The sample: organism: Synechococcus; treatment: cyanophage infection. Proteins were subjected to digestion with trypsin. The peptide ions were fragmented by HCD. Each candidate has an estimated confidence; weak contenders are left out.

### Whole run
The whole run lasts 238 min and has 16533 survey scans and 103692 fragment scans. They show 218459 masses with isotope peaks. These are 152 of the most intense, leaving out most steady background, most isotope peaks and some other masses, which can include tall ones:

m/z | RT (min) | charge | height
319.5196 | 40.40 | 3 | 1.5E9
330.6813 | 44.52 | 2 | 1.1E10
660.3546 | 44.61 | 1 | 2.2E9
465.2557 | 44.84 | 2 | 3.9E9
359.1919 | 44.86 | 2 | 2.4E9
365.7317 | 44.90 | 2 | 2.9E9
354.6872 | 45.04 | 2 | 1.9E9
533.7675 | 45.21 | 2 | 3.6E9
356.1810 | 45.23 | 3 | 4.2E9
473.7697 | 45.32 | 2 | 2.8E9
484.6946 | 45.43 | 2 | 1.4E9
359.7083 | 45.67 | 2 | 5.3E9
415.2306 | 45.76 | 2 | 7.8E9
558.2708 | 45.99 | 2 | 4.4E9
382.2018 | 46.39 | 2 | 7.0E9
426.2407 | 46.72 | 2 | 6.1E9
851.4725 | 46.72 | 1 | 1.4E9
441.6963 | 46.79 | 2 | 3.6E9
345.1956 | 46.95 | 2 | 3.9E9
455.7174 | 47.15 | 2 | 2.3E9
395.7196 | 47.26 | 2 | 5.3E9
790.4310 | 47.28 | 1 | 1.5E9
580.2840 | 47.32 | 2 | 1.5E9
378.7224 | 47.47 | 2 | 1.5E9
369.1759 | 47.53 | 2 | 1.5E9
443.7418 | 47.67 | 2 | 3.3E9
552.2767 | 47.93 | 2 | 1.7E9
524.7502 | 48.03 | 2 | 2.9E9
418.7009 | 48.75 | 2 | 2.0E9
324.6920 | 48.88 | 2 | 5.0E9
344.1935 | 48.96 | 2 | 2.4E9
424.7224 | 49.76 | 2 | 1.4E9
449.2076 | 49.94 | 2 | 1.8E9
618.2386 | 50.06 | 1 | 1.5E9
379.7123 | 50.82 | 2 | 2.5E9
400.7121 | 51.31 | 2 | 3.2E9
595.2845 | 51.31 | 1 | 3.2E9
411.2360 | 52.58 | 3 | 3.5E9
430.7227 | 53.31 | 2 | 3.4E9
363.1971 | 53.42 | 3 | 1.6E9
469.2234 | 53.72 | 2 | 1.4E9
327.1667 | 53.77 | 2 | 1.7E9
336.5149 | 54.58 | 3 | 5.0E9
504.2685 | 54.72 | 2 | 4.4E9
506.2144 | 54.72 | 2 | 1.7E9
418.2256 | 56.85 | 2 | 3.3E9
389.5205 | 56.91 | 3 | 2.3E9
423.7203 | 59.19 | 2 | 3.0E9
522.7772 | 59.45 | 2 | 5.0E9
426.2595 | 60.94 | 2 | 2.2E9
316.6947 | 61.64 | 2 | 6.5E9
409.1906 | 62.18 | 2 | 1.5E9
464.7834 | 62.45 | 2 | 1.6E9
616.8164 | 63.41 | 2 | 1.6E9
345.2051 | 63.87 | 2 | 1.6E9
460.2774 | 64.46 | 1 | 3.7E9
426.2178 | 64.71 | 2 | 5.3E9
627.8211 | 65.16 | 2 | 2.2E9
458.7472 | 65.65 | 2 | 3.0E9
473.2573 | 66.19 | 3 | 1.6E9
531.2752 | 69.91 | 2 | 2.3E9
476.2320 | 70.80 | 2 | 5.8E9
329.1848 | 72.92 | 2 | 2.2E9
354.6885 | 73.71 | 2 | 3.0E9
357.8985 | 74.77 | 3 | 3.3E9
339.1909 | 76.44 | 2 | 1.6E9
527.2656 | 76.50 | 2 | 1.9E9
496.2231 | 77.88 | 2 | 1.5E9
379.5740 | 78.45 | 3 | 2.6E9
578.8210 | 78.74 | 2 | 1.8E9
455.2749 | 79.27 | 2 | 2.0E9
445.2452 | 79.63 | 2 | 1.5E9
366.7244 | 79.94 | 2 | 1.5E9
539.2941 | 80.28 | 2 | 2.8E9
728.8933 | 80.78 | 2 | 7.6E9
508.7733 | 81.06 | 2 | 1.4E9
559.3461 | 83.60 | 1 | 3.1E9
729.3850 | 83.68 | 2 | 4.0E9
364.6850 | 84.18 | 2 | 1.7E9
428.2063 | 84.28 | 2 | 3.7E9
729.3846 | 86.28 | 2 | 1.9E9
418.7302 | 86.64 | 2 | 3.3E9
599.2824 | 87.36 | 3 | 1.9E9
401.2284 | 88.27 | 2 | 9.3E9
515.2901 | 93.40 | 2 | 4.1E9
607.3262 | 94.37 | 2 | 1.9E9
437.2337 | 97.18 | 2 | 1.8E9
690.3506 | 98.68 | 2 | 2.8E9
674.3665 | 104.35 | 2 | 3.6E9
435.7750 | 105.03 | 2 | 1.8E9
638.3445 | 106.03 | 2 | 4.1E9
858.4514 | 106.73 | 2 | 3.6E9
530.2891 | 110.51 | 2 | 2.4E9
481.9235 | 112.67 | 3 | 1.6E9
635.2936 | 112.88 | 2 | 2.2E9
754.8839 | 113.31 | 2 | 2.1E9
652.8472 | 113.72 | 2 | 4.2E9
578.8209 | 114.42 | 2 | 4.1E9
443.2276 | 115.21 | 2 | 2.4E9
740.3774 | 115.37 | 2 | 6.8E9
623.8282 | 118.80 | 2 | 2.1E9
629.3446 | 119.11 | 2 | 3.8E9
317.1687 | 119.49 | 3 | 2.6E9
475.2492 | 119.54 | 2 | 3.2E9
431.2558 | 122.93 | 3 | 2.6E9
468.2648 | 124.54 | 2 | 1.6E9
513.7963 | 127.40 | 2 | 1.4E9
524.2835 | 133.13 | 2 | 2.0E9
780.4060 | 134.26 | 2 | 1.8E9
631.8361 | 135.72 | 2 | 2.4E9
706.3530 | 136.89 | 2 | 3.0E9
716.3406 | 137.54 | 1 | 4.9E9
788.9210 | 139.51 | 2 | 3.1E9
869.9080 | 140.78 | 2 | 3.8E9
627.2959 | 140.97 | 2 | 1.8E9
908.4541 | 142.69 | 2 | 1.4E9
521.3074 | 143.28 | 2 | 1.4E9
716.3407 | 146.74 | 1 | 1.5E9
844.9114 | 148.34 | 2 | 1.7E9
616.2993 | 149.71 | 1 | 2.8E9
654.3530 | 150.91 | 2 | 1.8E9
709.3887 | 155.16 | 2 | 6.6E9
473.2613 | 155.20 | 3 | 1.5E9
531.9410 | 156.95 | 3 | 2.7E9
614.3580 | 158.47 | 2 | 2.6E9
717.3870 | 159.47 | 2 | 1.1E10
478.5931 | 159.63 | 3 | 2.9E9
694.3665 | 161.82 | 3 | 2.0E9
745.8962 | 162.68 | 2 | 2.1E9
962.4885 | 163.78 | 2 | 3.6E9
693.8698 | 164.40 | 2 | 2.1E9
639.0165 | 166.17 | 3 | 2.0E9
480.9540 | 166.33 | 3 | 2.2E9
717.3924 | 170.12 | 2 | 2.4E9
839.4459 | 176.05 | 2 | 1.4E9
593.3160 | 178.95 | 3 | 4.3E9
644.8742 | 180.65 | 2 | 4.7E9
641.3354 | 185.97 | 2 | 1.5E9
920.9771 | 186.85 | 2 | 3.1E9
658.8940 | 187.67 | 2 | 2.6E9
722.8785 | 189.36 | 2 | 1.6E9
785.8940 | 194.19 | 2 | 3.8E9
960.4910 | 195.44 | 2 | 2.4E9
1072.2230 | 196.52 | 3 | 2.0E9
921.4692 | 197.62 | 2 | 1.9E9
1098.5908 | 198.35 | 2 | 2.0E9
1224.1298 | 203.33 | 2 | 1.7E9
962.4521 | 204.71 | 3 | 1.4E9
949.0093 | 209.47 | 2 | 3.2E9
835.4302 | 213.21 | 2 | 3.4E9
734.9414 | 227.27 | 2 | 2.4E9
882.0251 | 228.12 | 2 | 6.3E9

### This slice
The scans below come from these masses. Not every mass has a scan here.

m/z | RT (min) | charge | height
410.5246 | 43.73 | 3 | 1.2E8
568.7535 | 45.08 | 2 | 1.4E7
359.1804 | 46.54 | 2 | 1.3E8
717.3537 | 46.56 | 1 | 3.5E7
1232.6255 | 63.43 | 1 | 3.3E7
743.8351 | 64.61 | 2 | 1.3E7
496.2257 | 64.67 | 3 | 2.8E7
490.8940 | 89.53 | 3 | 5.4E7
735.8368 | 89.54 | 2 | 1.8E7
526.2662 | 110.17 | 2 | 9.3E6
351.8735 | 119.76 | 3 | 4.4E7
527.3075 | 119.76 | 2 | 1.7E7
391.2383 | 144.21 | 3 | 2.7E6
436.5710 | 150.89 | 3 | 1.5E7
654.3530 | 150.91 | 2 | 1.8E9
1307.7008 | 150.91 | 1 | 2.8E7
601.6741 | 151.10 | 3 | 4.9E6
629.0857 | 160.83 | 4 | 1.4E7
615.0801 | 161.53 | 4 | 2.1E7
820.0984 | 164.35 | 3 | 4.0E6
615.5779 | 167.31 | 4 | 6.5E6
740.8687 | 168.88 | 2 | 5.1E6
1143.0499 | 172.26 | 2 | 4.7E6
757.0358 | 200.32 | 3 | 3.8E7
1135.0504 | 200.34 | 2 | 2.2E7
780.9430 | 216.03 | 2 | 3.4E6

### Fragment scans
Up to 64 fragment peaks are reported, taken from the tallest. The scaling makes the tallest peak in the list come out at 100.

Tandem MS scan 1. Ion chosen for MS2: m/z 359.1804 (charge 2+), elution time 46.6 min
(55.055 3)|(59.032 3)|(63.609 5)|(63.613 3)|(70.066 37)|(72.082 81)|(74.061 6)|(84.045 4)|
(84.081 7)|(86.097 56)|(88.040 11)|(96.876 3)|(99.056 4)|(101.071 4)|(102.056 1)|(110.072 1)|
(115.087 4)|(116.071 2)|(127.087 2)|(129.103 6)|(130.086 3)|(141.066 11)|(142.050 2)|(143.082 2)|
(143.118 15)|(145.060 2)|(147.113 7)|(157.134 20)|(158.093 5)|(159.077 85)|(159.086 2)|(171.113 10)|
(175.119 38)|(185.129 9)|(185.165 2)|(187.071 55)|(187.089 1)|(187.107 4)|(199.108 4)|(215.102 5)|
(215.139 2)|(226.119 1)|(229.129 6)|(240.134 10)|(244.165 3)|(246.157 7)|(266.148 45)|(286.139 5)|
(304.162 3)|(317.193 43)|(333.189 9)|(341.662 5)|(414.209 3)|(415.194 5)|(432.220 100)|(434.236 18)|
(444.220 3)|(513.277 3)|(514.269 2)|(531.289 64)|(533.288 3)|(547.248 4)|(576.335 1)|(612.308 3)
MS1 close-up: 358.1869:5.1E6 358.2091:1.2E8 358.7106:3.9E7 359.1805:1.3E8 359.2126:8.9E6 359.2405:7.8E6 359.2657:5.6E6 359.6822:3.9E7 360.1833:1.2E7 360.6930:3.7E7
Peak assignments: 72.082 is immonium V, 88.040 is a1, 115.087 is internal-AA-CO, 143.082 is internal-AA, 143.118 is internal-AV-CO, 158.093 is y1-NH3, 159.077 is a2, 171.113 is internal-AV, 175.119 is y1, 187.071 is b2, 187.107 is internal-VD-CO, 215.102 is internal-VD, 229.129 is y2-NH3, 246.157 is y2, 266.148 is y5++, 286.139 is b3, 317.193 is y3, 414.209 is y4-H2O, 415.194 is y4-NH3, 432.220 is y4, 513.277 is y5-H2O, 531.289 is y5
Likeliest peptide: DAVDAAR
ID confidence: 0.99
Other candidates: none

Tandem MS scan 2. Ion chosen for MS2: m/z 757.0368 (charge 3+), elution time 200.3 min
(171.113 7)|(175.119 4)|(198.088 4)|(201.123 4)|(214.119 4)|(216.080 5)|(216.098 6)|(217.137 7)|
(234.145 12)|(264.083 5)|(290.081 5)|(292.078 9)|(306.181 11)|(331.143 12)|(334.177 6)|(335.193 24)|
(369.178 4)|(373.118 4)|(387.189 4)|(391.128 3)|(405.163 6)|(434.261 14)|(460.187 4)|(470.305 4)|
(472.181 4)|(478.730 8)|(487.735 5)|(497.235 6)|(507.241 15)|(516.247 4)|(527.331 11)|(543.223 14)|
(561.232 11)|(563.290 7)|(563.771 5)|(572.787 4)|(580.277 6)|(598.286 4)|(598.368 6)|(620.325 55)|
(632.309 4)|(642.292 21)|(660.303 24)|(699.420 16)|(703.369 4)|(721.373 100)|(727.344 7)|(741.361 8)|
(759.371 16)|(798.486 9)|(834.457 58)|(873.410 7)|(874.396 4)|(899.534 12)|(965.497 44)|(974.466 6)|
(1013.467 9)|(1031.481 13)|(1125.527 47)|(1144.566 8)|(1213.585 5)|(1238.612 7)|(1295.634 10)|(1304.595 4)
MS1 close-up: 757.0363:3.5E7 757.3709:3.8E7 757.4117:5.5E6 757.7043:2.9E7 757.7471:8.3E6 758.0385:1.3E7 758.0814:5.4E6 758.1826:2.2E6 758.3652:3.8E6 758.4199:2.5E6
Peak assignments: 171.113 is b2, 198.088 is internal-NT-H2O, 201.123 is internal-TV, 214.119 is internal-VN, 216.098 is internal-NT, 234.145 is y2, 264.083 is internal-C(+57.02)M-CO, 290.081 is internal-C(+57.02)E, 292.078 is internal-C(+57.02)M, 331.143 is b3, 335.193 is y3, 373.118 is internal-C(+57.02)ET-H2O, 387.189 is internal-TGEV, 391.128 is internal-C(+57.02)ET, 405.163 is internal-LC(+57.02)M, 434.261 is y4, 460.187 is b4, 543.223 is b5-H2O, 561.232 is b5, 620.325 is y6, 632.309 is a6, 642.292 is b6-H2O, 660.303 is b6, 703.369 is y7-H2O, 721.373 is y7, 741.361 is b7-H2O, 759.371 is b7, 834.457 is y8, 873.410 is b8, 965.497 is y9, 974.466 is b9, 1013.467 is b10-H2O, 1031.481 is b10, 1125.527 is y10, 1144.566 is b11, 1238.612 is y11, 1295.634 is y12, 1304.595 is b12
Likeliest peptide: VAC(+57.02)ETVVNTGLC(+57.02)MITGEVTSK
ID confidence: 0.99
Other candidates: none

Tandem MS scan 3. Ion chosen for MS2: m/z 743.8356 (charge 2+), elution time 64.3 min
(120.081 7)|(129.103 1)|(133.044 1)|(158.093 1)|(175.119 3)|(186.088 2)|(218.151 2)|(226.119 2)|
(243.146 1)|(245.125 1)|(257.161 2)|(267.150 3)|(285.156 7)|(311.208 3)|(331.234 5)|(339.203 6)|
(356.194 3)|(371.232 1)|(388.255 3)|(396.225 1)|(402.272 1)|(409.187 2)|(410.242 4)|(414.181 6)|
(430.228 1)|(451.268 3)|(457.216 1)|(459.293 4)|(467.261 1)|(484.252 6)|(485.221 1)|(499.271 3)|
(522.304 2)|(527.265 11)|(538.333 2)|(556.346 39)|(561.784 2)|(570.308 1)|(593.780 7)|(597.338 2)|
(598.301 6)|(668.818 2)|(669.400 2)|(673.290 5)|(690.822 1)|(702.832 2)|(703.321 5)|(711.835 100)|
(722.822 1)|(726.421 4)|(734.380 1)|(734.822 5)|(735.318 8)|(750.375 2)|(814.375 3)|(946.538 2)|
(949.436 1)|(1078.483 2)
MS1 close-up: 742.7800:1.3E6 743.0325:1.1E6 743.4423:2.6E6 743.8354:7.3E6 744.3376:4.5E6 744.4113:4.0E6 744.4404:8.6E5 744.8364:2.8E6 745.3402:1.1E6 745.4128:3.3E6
Peak assignments: 158.093 is a2, 175.119 is y1, 186.088 is b2, 245.125 is y2-NH3, 409.187 is y3, 457.216 is b4, 561.784 is y9-CH4SO++, 593.780 is y9++, 673.290 is b6, 711.835 is prec-CH4SO++, 734.822 is prec-H2O++, 735.318 is prec-NH3++, 750.375 is y6-CH4SO, 814.375 is y6, 949.436 is b8, 1078.483 is b9
Likeliest peptide: NADRTDLYEM(+15.99)SR
ID confidence: 0.90
Other candidates: none

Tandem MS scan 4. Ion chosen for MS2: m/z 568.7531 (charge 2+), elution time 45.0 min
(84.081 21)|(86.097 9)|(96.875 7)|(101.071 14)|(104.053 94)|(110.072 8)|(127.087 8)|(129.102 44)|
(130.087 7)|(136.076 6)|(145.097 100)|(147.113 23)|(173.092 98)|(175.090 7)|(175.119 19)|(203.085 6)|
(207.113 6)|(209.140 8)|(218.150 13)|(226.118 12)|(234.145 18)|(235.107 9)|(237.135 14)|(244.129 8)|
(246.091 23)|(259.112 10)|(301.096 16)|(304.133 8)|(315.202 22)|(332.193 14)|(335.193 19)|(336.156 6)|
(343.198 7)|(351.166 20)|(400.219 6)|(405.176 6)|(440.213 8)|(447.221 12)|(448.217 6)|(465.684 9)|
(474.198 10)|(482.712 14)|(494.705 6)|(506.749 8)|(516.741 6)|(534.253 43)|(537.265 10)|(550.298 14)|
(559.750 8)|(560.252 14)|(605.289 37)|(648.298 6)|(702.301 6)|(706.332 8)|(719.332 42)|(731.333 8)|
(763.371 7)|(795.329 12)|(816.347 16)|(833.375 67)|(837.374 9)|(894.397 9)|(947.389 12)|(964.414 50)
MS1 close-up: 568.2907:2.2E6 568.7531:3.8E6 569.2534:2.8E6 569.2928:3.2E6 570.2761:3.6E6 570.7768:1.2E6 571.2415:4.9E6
Peak assignments: 84.081 is immonium K-NH3, 104.053 is immonium M, 129.102 is y1-H2O, 130.087 is y1-NH3, 145.097 is a2, 147.113 is y1, 173.092 is b2, 175.090 is internal-AM-CO, 203.085 is internal-AM, 218.150 is y2, 246.091 is internal-MN, 304.133 is b3, 332.193 is y3, 351.166 is y7-H2O++, 447.221 is y4, 474.198 is y9-NH3++, 482.712 is y9++, 534.253 is y5, 559.750 is prec-H2O++, 605.289 is y6, 702.301 is y7-NH3, 719.332 is y7, 816.347 is y8-NH3, 833.375 is y8, 947.389 is y9-NH3, 964.414 is y9
Likeliest peptide: TAMNNASDNAK
ID confidence: 0.99
Other candidates: none

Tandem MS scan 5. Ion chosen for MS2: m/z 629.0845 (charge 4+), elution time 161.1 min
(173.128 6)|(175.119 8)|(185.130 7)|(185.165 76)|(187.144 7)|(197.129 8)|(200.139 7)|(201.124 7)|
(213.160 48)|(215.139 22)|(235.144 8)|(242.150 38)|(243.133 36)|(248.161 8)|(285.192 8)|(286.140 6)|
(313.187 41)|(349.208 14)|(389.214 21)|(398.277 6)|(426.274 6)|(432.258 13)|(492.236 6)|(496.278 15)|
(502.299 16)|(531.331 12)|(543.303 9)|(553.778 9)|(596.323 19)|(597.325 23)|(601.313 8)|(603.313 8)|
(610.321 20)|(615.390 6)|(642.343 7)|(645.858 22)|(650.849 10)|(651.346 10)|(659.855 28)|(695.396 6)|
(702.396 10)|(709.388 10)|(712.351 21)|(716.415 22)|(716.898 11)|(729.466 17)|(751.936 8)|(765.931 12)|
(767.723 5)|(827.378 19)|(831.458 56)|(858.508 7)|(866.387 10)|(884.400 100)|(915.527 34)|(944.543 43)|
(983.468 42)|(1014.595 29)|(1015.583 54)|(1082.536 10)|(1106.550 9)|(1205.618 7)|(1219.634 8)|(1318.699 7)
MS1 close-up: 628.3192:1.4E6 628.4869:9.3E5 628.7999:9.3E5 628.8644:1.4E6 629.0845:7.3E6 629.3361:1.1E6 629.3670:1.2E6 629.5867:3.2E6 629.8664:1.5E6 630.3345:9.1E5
Peak assignments: 185.165 is a2, 213.160 is b2, 248.161 is y2, 349.208 is y3, 492.236 is y9++, 496.278 is y4, 543.303 is b9-NH3++, 597.325 is y5, 650.849 is b11-H2O++, 651.346 is b11-NH3++, 659.855 is b11++, 712.351 is y6, 765.931 is b13++, 767.723 is y20+++, 827.378 is y7, 866.387 is y8-H2O, 884.400 is y8, 983.468 is y9, 1082.536 is y10, 1318.699 is b11
Likeliest peptide: LVLSDFNK(+57.02)KDTLVVGDDTFTTK
ID confidence: 0.30
Other candidates: LVLSDFNKK(+57.02)DTLVVGDDTFTTK, 0.30; LVLSDFNKKD(+57.02)TLVVGDDTFTTK, 0.05; LVLSD(+57.02)FNKKDTLVVGDDTFTTK, 0.05; something unlisted, 0.30

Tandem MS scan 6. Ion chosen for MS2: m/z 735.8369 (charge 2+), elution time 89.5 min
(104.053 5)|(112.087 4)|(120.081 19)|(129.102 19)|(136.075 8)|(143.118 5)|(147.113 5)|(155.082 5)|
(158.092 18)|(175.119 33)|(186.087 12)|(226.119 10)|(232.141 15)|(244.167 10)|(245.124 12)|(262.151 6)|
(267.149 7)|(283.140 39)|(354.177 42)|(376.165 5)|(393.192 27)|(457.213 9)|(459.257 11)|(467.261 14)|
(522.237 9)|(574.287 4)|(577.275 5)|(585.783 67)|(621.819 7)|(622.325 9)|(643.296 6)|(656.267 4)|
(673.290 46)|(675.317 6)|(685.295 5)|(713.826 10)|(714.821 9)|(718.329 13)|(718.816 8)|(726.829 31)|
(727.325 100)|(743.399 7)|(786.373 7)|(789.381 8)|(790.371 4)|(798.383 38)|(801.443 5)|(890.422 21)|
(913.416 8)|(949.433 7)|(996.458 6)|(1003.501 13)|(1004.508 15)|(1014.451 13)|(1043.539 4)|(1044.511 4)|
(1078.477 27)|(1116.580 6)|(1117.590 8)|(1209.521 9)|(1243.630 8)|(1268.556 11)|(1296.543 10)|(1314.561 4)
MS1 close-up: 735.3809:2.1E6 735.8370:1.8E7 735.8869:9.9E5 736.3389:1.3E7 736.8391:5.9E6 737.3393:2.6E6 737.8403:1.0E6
Against scan 3, this peptide measures about 16.00 Da lighter. The peaks in common include that scan's b2, b4, b6, b8, b9 and y1. Shifted by that mass, divided by the ion's charge: that scan's y3 to 393.192, y6 to 798.383, y9++ to 585.783.
Peak assignments: 104.053 is immonium M, 112.087 is immonium R-NH3, 136.075 is immonium Y, 158.092 is a2, 175.119 is y1, 186.087 is b2, 245.124 is y2-NH3, 262.151 is y2, 376.165 is y3-NH3, 393.192 is y3, 457.213 is b4, 522.237 is y4, 577.275 is y9-NH3++, 585.783 is y9++, 643.296 is y10++, 656.267 is b6-NH3, 673.290 is b6, 685.295 is y5, 726.829 is prec-H2O++, 727.325 is prec-NH3++, 786.373 is b7, 798.383 is y6, 913.416 is y7, 949.433 is b8, 1014.451 is y8, 1078.477 is b9, 1209.521 is b10, 1268.556 is y10-NH3, 1296.543 is b11
Likeliest peptide: NADRTDLYEMSR
ID confidence: 0.99
Other candidates: none

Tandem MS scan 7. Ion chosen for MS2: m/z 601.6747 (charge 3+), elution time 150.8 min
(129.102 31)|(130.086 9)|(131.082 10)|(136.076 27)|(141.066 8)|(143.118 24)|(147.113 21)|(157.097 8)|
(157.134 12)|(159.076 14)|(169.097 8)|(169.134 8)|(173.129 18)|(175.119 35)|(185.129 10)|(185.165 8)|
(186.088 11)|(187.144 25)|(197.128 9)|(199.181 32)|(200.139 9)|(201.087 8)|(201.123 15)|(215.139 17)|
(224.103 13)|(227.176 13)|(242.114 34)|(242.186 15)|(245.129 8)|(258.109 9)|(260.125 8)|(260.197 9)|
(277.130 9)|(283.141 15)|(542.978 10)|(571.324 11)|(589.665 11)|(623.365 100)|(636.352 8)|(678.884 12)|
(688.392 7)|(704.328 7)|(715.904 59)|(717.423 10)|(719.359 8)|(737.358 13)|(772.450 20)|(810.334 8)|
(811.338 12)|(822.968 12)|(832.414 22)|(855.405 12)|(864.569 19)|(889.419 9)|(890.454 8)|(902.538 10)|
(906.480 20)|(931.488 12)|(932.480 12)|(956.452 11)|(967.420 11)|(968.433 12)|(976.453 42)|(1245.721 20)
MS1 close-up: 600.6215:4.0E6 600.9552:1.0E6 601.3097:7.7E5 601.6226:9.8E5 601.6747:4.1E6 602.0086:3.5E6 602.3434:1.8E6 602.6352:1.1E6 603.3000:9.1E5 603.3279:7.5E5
Peak assignments: 129.102 is y1-H2O, 130.086 is y1-NH3, 131.082 is a2, 141.066 is b2-H2O, 147.113 is y1, 159.076 is b2, 242.114 is b3-H2O, 242.186 is y2-H2O, 260.125 is b3, 260.197 is y2, 283.141 is internal-GQP, 623.365 is y11++, 678.884 is y12-NH3++, 715.904 is y13++, 717.423 is y7, 772.450 is y14++, 822.968 is y15++, 902.538 is y8, 1245.721 is y11
Likeliest peptide: GTTLGQPFVK(+57.02)DATVALK
ID confidence: 0.70
Other candidates: something unlisted, 0.30

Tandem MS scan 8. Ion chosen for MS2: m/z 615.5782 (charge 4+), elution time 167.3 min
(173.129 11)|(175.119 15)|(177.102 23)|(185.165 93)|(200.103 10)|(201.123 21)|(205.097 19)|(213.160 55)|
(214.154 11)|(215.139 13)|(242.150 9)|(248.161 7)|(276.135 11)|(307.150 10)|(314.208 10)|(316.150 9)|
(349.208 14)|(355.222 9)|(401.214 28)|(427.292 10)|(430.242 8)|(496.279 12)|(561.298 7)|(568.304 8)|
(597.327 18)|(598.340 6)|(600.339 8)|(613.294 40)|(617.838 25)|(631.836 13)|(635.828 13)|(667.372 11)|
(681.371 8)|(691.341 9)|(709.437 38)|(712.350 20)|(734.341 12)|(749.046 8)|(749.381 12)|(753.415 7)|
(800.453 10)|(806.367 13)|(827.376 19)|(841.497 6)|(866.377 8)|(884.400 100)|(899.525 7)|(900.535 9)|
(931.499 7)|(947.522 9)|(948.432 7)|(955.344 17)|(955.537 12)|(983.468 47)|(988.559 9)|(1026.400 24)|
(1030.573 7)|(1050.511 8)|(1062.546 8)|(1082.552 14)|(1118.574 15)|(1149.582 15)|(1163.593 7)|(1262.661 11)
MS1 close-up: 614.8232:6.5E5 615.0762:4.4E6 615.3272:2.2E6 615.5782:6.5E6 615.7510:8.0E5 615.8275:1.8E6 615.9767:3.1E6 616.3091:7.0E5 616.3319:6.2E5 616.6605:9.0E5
Peak assignments: 173.129 is internal-LS-CO, 185.165 is a2, 201.123 is internal-LS, 213.160 is b2, 215.139 is internal-TL, 248.161 is y2, 314.208 is internal-TLV, 316.150 is internal-LSD, 349.208 is y3, 496.279 is y4, 597.327 is y5, 631.836 is b11++, 712.350 is y6, 749.046 is y20+++, 749.381 is y20+++ isotope, 827.376 is y7, 884.400 is y8, 983.468 is y9, 1163.593 is y21-H2O++, 1262.661 is b11
Likeliest peptide: LVLSDFN(+0.98)KKDTLVVGDDTFTTK with an M+2 precursor
ID confidence: 0.90
Other candidates: none

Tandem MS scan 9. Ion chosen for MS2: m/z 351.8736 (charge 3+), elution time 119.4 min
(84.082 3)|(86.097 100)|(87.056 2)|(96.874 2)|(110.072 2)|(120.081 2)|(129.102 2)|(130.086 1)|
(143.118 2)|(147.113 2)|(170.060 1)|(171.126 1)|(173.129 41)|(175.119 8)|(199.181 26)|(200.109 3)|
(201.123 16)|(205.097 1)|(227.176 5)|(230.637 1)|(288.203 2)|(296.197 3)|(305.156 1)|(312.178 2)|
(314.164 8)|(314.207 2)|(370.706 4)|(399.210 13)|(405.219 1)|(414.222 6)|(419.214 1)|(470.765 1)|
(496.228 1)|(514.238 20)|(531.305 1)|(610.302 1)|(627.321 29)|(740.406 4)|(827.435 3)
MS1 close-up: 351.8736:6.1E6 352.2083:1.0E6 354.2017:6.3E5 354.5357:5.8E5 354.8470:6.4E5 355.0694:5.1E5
Peak assignments: 86.097 is immonium L/I, 110.072 is immonium H, 173.129 is internal-LS-CO, 175.119 is y1, 199.181 is a2, 200.109 is y3++, 201.123 is internal-LS, 227.176 is b2, 296.197 is b3-H2O, 305.156 is y5-H2O++, 312.178 is y2, 314.164 is y5++, 314.207 is b3, 370.706 is y6++, 399.210 is y3, 405.219 is y7-H2O++, 414.222 is y7++, 470.765 is y8++, 496.228 is y4-H2O, 514.238 is y4, 627.321 is y5, 740.406 is y6, 827.435 is y7
Likeliest peptide: LLSLLDSHR
ID confidence: 0.99
Other candidates: none

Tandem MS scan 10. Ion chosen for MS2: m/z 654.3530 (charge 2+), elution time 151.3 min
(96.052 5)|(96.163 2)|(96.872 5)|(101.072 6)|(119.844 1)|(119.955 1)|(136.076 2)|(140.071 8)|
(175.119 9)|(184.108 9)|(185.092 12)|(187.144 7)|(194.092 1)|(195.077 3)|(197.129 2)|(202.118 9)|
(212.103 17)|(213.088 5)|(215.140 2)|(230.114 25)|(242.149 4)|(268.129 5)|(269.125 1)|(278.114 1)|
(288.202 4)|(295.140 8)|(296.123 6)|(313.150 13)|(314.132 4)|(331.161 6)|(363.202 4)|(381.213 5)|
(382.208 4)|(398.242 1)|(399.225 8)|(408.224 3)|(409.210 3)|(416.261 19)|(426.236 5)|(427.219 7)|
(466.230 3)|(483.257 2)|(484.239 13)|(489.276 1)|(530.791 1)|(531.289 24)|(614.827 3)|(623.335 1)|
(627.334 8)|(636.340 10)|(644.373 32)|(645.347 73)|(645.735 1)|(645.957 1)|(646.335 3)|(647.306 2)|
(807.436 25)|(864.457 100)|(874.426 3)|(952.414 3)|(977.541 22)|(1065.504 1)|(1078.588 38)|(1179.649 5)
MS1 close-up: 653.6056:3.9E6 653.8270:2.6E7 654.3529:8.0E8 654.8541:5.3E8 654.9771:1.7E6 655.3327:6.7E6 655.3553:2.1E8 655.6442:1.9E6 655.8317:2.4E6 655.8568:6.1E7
Peak assignments: 101.072 is a1, 136.076 is immonium Y, 175.119 is y1, 187.144 is internal-TL-CO, 197.129 is internal-TL-H2O, 202.118 is a2, 212.103 is b2-H2O, 213.088 is b2-NH3, 215.140 is internal-TL, 230.114 is b2, 242.149 is internal-QL, 288.202 is y2, 313.150 is b3-H2O, 314.132 is b3-NH3, 331.161 is b3, 416.261 is y3, 426.236 is b4-H2O, 427.219 is b4-NH3, 483.257 is b5-H2O, 484.239 is b5-NH3, 489.276 is y8++, 530.791 is y9-H2O++, 531.289 is y4, 644.373 is y5, 645.347 is prec-H2O++, 647.306 is b6-NH3, 807.436 is y6, 864.457 is y7, 874.426 is b8-H2O, 977.541 is y8, 1078.588 is y9
Likeliest peptide: QTTLGYIDQLR
ID confidence: 0.99
Other candidates: none

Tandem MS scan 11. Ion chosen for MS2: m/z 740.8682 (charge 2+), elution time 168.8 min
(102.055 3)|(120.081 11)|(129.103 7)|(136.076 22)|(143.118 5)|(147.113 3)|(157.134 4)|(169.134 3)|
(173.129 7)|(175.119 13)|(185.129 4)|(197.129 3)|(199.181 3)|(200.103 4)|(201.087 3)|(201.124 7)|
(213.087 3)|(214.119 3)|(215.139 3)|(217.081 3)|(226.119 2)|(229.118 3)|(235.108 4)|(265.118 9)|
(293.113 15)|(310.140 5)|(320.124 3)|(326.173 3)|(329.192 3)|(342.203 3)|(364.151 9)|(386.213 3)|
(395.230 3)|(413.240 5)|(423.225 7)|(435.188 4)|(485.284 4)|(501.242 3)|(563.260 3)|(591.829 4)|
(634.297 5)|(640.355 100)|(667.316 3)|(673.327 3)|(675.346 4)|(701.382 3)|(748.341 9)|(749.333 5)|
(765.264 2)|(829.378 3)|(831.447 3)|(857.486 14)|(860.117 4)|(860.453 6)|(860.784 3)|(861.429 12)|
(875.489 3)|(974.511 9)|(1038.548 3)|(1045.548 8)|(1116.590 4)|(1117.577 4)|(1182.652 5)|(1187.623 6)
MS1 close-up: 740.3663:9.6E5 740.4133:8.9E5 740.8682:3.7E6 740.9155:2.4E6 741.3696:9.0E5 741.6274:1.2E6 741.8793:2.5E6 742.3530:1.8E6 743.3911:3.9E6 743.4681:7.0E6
Peak assignments: none made
Likeliest peptide: unassigned
Part of the spectrum fits: YEAAALLNAC(+57.02)LDR (2+), giving 175.119 is y1, 293.113 is b2, 364.151 is b3, 435.188 is b4, 563.260 is y4, 634.297 is y5, 748.341 is y6, 861.429 is y7, 974.511 is y8, 1045.548 is y9, 1116.590 is y10, 1187.623 is y11

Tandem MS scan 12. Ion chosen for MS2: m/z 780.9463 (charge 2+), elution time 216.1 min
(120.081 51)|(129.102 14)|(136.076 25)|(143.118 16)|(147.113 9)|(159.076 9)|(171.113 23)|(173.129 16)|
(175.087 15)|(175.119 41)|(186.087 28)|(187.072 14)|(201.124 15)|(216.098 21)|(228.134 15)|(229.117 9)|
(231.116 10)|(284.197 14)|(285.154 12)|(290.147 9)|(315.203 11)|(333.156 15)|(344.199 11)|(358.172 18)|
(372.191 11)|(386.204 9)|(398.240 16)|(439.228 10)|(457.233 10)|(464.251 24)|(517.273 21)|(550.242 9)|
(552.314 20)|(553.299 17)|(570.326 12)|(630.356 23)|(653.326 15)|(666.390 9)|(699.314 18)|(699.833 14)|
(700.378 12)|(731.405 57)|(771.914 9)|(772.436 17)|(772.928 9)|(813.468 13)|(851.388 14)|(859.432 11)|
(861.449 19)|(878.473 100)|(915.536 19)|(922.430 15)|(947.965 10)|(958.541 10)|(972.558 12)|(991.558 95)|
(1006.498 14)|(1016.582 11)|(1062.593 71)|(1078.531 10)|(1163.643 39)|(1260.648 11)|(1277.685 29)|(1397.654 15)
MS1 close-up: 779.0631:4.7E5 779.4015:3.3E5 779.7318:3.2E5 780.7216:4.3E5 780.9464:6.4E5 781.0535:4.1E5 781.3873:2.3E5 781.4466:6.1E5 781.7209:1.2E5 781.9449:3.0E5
Peak assignments: 120.081 is immonium F, 143.118 is a2, 171.113 is b2, 175.119 is y1, 201.124 is internal-LD-CO, 216.098 is internal-NT, 228.134 is internal-LN, 229.117 is internal-LD, 284.197 is b3, 285.154 is internal-GLN, 290.147 is y2, 386.204 is y3-NH3, 398.240 is b4, 517.273 is y4, 552.314 is b6-H2O, 553.299 is b6-NH3, 570.326 is b6, 630.356 is y5, 731.405 is y6, 861.449 is y7-NH3, 878.473 is y7, 991.558 is y8, 1062.593 is y9, 1163.643 is y10, 1260.648 is y11-NH3, 1277.685 is y11
Likeliest peptide: LGLNTALFTLNLDR
ID confidence: 0.99
Other candidates: none

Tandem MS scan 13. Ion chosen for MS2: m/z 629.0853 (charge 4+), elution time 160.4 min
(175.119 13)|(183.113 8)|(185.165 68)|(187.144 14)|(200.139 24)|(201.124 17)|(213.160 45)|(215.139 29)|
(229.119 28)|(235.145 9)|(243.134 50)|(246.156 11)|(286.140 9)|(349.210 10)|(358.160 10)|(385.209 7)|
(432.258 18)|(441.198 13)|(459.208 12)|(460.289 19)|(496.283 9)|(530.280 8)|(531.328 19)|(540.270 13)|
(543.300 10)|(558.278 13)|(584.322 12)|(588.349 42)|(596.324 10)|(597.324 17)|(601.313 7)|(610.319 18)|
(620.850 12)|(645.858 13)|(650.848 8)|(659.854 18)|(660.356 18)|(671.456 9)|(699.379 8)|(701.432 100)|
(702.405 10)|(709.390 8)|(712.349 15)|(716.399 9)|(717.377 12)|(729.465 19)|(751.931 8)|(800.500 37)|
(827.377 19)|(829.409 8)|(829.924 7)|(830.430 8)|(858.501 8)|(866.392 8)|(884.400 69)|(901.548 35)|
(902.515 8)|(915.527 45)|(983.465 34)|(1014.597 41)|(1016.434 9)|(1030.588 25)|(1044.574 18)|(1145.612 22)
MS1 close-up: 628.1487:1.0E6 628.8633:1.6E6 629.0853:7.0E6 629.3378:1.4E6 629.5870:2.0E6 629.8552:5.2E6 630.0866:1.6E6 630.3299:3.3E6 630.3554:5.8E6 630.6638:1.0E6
Peak assignments: 185.165 is a2, 213.160 is b2, 349.210 is y3, 496.283 is y4, 543.300 is b9-NH3++, 597.324 is y5, 650.848 is b11-H2O++, 659.854 is b11++, 660.356 is b11++ isotope, 712.349 is y6, 716.399 is b12++, 827.377 is y7, 866.392 is y8-H2O, 884.400 is y8, 983.465 is y9
Likeliest peptide: LVLSDFNKK(+57.02)DTLVVGDDTFTTK
ID confidence: 0.10
Other candidates: LVLSDFNK(+57.02)KDTLVVGDDTFTTK, 0.10; LVLSD(+57.02)FNKKDTLVVGDDTFTTK, 0.10; something unlisted, 0.70

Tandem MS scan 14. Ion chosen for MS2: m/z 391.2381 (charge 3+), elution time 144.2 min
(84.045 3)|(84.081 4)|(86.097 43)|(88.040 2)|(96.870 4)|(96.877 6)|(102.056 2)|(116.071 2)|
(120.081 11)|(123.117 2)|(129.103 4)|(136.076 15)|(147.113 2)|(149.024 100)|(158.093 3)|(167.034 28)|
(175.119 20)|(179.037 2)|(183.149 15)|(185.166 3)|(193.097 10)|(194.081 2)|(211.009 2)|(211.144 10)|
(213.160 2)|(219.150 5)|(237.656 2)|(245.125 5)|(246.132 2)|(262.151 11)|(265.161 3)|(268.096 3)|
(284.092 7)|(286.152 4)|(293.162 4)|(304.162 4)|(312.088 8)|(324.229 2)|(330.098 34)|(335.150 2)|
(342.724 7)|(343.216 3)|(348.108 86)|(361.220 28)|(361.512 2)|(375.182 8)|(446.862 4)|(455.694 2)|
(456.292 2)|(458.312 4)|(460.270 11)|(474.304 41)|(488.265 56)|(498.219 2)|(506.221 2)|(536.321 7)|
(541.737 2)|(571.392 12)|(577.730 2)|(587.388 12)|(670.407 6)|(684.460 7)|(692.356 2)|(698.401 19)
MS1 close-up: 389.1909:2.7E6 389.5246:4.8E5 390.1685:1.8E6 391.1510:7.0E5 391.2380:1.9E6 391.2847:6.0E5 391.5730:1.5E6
Peak assignments: 86.097 is immonium L/I, 158.093 is y1-NH3, 175.119 is y1, 237.656 is y4++, 245.125 is y2-NH3, 262.151 is y2, 293.162 is b5++, 324.229 is internal-LPL, 342.724 is y6++, 361.220 is y3, 375.182 is b3, 456.292 is y4-H2O, 460.270 is a4, 474.304 is y4, 488.265 is b4, 587.388 is y5, 670.407 is a6, 698.401 is b6
Likeliest peptide: RMSLPLLVSR
ID confidence: 0.99
Other candidates: none

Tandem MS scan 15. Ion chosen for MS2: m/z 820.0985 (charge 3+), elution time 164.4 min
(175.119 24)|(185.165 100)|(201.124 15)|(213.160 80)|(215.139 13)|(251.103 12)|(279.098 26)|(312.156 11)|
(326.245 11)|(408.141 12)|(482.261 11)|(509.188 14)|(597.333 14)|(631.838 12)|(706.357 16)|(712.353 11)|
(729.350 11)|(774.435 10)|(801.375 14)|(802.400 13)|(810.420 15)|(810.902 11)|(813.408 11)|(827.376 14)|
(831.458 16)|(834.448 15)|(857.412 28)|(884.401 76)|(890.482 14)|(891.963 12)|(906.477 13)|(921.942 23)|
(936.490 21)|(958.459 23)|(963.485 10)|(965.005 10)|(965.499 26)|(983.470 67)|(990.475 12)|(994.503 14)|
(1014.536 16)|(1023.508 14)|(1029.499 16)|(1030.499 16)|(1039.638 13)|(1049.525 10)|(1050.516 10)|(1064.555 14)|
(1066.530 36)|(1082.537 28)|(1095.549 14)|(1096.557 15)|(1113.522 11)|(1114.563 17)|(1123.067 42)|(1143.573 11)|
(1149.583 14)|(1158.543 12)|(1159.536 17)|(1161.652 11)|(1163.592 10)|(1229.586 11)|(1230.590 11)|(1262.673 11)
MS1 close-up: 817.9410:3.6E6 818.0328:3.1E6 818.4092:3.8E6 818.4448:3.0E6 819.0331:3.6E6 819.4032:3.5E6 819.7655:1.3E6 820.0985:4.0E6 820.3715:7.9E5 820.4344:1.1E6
Peak assignments: 185.165 is a2, 201.124 is internal-LS, 213.160 is b2, 215.139 is internal-TL, 326.245 is b3, 631.838 is b11++, 706.357 is y13++, 712.353 is y6, 827.376 is y7, 834.448 is y15++, 884.401 is y8, 891.963 is y16++, 965.499 is y17++, 983.470 is y9, 1066.530 is y19++, 1082.537 is y10, 1096.557 is b20-H2O++, 1114.563 is y20-NH3++, 1123.067 is y20++, 1163.592 is y21-H2O++, 1262.673 is b11
Likeliest peptide: LVLSDFN(+0.98)KKDTLVVGDDTFTTK with an M+1 precursor
ID confidence: 0.90
Other candidates: none

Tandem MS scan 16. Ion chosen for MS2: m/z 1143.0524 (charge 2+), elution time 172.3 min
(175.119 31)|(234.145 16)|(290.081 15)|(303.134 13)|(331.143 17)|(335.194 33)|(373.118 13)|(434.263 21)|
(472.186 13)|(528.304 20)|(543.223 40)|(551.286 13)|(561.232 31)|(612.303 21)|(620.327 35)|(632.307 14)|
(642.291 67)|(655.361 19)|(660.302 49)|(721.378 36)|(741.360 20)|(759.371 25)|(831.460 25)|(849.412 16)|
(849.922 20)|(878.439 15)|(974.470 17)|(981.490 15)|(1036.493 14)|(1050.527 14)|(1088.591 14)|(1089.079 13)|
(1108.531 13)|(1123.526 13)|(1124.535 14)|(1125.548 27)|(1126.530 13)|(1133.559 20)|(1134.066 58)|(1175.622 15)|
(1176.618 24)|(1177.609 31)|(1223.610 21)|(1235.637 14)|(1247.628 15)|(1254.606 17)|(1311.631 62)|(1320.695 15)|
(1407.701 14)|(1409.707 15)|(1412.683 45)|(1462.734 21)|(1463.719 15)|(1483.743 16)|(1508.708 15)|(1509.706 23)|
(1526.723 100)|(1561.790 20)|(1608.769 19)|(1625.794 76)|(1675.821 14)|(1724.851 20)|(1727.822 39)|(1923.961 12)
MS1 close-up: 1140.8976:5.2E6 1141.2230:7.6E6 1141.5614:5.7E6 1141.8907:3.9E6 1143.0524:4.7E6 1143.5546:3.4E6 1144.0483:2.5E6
Compared with scan 2, this peptide measures about 16.00 Da heavier. Recurring here: scan 2's b6, b7, b9, y2, y3, y4, y6 and y7. Shifted by that mass: scan 2's y9 to 981.490, y11 to 1254.606, y12 to 1311.631.
Peak assignments: 234.145 is y2, 290.081 is internal-C(+57.02)E, 331.143 is b3, 335.194 is y3, 434.263 is y4, 543.223 is b5-H2O, 561.232 is b5, 620.327 is y6, 632.307 is a6, 642.291 is b6-H2O, 660.302 is b6, 721.378 is y7, 741.360 is b7-H2O, 759.371 is b7, 974.470 is b9, 981.490 is y9, 1123.526 is y10-H2O, 1124.535 is y10-H2O isotope, 1247.628 is y12-CH4SO, 1254.606 is y11, 1311.631 is y12, 1412.683 is y13, 1508.708 is y14-H2O, 1509.706 is y14-NH3, 1526.723 is y14, 1561.790 is y15-CH4SO, 1608.769 is y15-NH3, 1625.794 is y15, 1724.851 is y16
Likeliest peptide: VAC(+57.02)ETVVNTGLC(+57.02)M(+15.99)ITGEVTSK
ID confidence: 0.99
Other candidates: none

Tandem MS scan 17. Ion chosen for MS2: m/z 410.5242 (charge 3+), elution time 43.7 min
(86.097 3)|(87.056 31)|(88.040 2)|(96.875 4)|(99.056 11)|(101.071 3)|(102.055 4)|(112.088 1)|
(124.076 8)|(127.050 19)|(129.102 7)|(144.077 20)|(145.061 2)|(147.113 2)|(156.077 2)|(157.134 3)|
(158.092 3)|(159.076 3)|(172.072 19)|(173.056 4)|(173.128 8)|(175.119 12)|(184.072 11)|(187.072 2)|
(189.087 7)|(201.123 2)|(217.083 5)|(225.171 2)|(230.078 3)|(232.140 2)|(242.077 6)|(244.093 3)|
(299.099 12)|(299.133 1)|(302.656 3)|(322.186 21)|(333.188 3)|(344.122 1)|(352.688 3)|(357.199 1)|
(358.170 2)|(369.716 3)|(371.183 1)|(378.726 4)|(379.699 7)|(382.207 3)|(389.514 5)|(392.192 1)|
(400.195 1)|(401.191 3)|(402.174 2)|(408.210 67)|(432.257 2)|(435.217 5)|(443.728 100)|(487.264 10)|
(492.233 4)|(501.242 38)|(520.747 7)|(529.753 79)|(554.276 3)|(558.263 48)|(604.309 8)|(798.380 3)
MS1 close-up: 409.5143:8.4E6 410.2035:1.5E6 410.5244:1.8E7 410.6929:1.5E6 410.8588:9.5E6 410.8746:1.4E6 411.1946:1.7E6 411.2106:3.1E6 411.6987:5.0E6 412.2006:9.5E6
Peak assignments: 87.056 is a1, 88.040 is immonium D, 112.088 is immonium R-NH3, 127.050 is internal-SG-H2O, 144.077 is a2, 145.061 is internal-SG, 158.092 is y1-NH3, 159.076 is internal-DA-CO, 172.072 is b2, 173.056 is internal-GD, 175.119 is y1, 187.072 is internal-DA, 230.078 is internal-GGD, 244.093 is internal-GDA, 322.186 is y6++, 344.122 is b4, 371.183 is y7-NH3++, 379.699 is y7++, 400.195 is internal-AGDR, 408.210 is y8++, 435.217 is y9-NH3++, 443.728 is y9++, 487.264 is y5, 492.233 is y10-H2O++, 501.242 is y10++, 520.747 is y11-H2O++, 529.753 is y11++, 558.263 is y12++, 798.380 is y8-NH3
Likeliest peptide: (+57.02)-GGGDAGDRPSGAR
ID confidence: 0.80
Other candidates: something unlisted, 0.20

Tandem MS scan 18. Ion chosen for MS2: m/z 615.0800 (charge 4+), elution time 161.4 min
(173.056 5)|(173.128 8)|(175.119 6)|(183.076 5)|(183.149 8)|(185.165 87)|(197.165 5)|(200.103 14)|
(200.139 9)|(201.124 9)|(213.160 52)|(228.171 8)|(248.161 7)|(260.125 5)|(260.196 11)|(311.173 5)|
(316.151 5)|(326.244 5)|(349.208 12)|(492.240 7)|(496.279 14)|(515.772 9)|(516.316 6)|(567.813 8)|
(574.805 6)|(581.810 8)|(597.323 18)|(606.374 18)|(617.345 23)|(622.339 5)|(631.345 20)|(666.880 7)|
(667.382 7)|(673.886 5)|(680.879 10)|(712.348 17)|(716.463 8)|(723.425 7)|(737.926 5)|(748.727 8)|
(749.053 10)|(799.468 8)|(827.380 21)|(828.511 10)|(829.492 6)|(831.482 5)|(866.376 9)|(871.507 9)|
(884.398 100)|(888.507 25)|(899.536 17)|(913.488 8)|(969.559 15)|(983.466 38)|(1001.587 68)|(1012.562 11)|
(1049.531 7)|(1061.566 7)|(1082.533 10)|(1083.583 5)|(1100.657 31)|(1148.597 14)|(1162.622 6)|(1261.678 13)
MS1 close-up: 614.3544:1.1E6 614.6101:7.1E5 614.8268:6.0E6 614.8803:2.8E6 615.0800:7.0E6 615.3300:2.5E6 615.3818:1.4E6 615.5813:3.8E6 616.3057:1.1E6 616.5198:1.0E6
Peak assignments: 173.056 is internal-GD, 173.128 is internal-LS-CO, 185.165 is a2, 201.124 is internal-LS, 213.160 is b2, 248.161 is y2, 316.151 is internal-LSD, 326.244 is b3, 349.208 is y3, 492.240 is y9++, 496.279 is y4, 597.323 is y5, 622.339 is b11-H2O++, 631.345 is b11++, 712.348 is y6, 748.727 is y20+++, 827.380 is y7, 884.398 is y8, 983.466 is y9, 1082.533 is y10, 1261.678 is b11
Likeliest peptide: LVLSDFNKKDTLVVGDDTFTTK with an M+1 precursor
ID confidence: 0.99
Other candidates: none

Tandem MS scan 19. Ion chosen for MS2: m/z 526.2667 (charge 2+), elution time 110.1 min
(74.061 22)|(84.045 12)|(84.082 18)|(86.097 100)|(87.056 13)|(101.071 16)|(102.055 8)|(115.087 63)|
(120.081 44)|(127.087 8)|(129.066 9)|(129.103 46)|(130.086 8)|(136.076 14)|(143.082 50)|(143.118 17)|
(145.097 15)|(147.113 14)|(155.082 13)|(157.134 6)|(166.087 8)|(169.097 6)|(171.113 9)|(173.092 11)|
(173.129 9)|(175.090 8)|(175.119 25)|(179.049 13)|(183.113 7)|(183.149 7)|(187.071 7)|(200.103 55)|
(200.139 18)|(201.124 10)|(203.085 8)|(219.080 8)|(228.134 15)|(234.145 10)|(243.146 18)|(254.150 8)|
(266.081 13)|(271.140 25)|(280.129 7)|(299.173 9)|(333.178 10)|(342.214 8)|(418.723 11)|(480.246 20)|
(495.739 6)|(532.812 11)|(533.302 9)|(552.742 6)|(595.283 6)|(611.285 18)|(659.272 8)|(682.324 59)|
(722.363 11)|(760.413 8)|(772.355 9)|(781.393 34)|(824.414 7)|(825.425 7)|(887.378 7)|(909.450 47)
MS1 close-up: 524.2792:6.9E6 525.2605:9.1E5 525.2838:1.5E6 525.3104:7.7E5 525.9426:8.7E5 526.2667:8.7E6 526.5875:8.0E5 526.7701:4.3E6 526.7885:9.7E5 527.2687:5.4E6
Peak assignments: 84.045 is immonium E-H2O, 84.082 is immonium K-NH3, 101.071 is internal-AG-CO, 102.055 is immonium E, 115.087 is a2, 120.081 is immonium F, 129.066 is internal-AG, 129.103 is y1-H2O, 130.086 is y1-NH3, 143.082 is b2, 143.118 is internal-AV-CO, 147.113 is y1, 171.113 is internal-AV, 175.090 is internal-AM-CO, 187.071 is internal-GE, 200.103 is b3, 203.085 is internal-AM, 228.134 is internal-GAV, 243.146 is a4, 271.140 is b4, 299.173 is internal-AGAV, 333.178 is y3, 480.246 is y4, 611.285 is y5, 682.324 is y6, 781.393 is y7, 909.450 is y9
Likeliest peptide: AAGAVAMFGEK
ID confidence: 0.99
Other candidates: none

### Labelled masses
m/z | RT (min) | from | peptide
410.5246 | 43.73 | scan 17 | (+57.02)-GGGDAGDRPSGAR (uncertain)
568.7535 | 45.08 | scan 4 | TAMNNASDNAK
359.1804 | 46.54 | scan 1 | DAVDAAR
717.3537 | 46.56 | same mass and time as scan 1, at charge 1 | DAVDAAR
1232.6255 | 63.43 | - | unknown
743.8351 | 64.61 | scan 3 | NADRTDLYEM(+15.99)SR
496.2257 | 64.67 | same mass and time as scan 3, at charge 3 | NADRTDLYEM(+15.99)SR
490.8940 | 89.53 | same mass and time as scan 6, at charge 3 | NADRTDLYEMSR
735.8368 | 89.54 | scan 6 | NADRTDLYEMSR
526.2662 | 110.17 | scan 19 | AAGAVAMFGEK
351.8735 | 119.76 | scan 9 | LLSLLDSHR
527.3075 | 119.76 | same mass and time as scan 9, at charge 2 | LLSLLDSHR
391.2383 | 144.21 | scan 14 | RMSLPLLVSR
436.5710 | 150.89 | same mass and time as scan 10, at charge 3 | QTTLGYIDQLR
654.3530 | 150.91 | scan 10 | QTTLGYIDQLR
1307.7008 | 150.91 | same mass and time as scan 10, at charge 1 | QTTLGYIDQLR
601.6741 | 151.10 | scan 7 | GTTLGQPFVK(+57.02)DATVALK (uncertain)
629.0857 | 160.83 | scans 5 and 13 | LVLSDFNK(+57.02)KDTLVVGDDTFTTK (only a guess)
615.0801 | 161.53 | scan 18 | LVLSDFNKKDTLVVGDDTFTTK with an M+1 precursor
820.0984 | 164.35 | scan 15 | LVLSDFN(+0.98)KKDTLVVGDDTFTTK with an M+1 precursor
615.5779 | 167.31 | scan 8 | LVLSDFN(+0.98)KKDTLVVGDDTFTTK with an M+2 precursor
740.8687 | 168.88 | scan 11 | unknown
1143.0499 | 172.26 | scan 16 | VAC(+57.02)ETVVNTGLC(+57.02)M(+15.99)ITGEVTSK
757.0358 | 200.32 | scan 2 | VAC(+57.02)ETVVNTGLC(+57.02)MITGEVTSK
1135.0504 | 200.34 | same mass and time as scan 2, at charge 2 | VAC(+57.02)ETVVNTGLC(+57.02)MITGEVTSK
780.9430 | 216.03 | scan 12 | LGLNTALFTLNLDR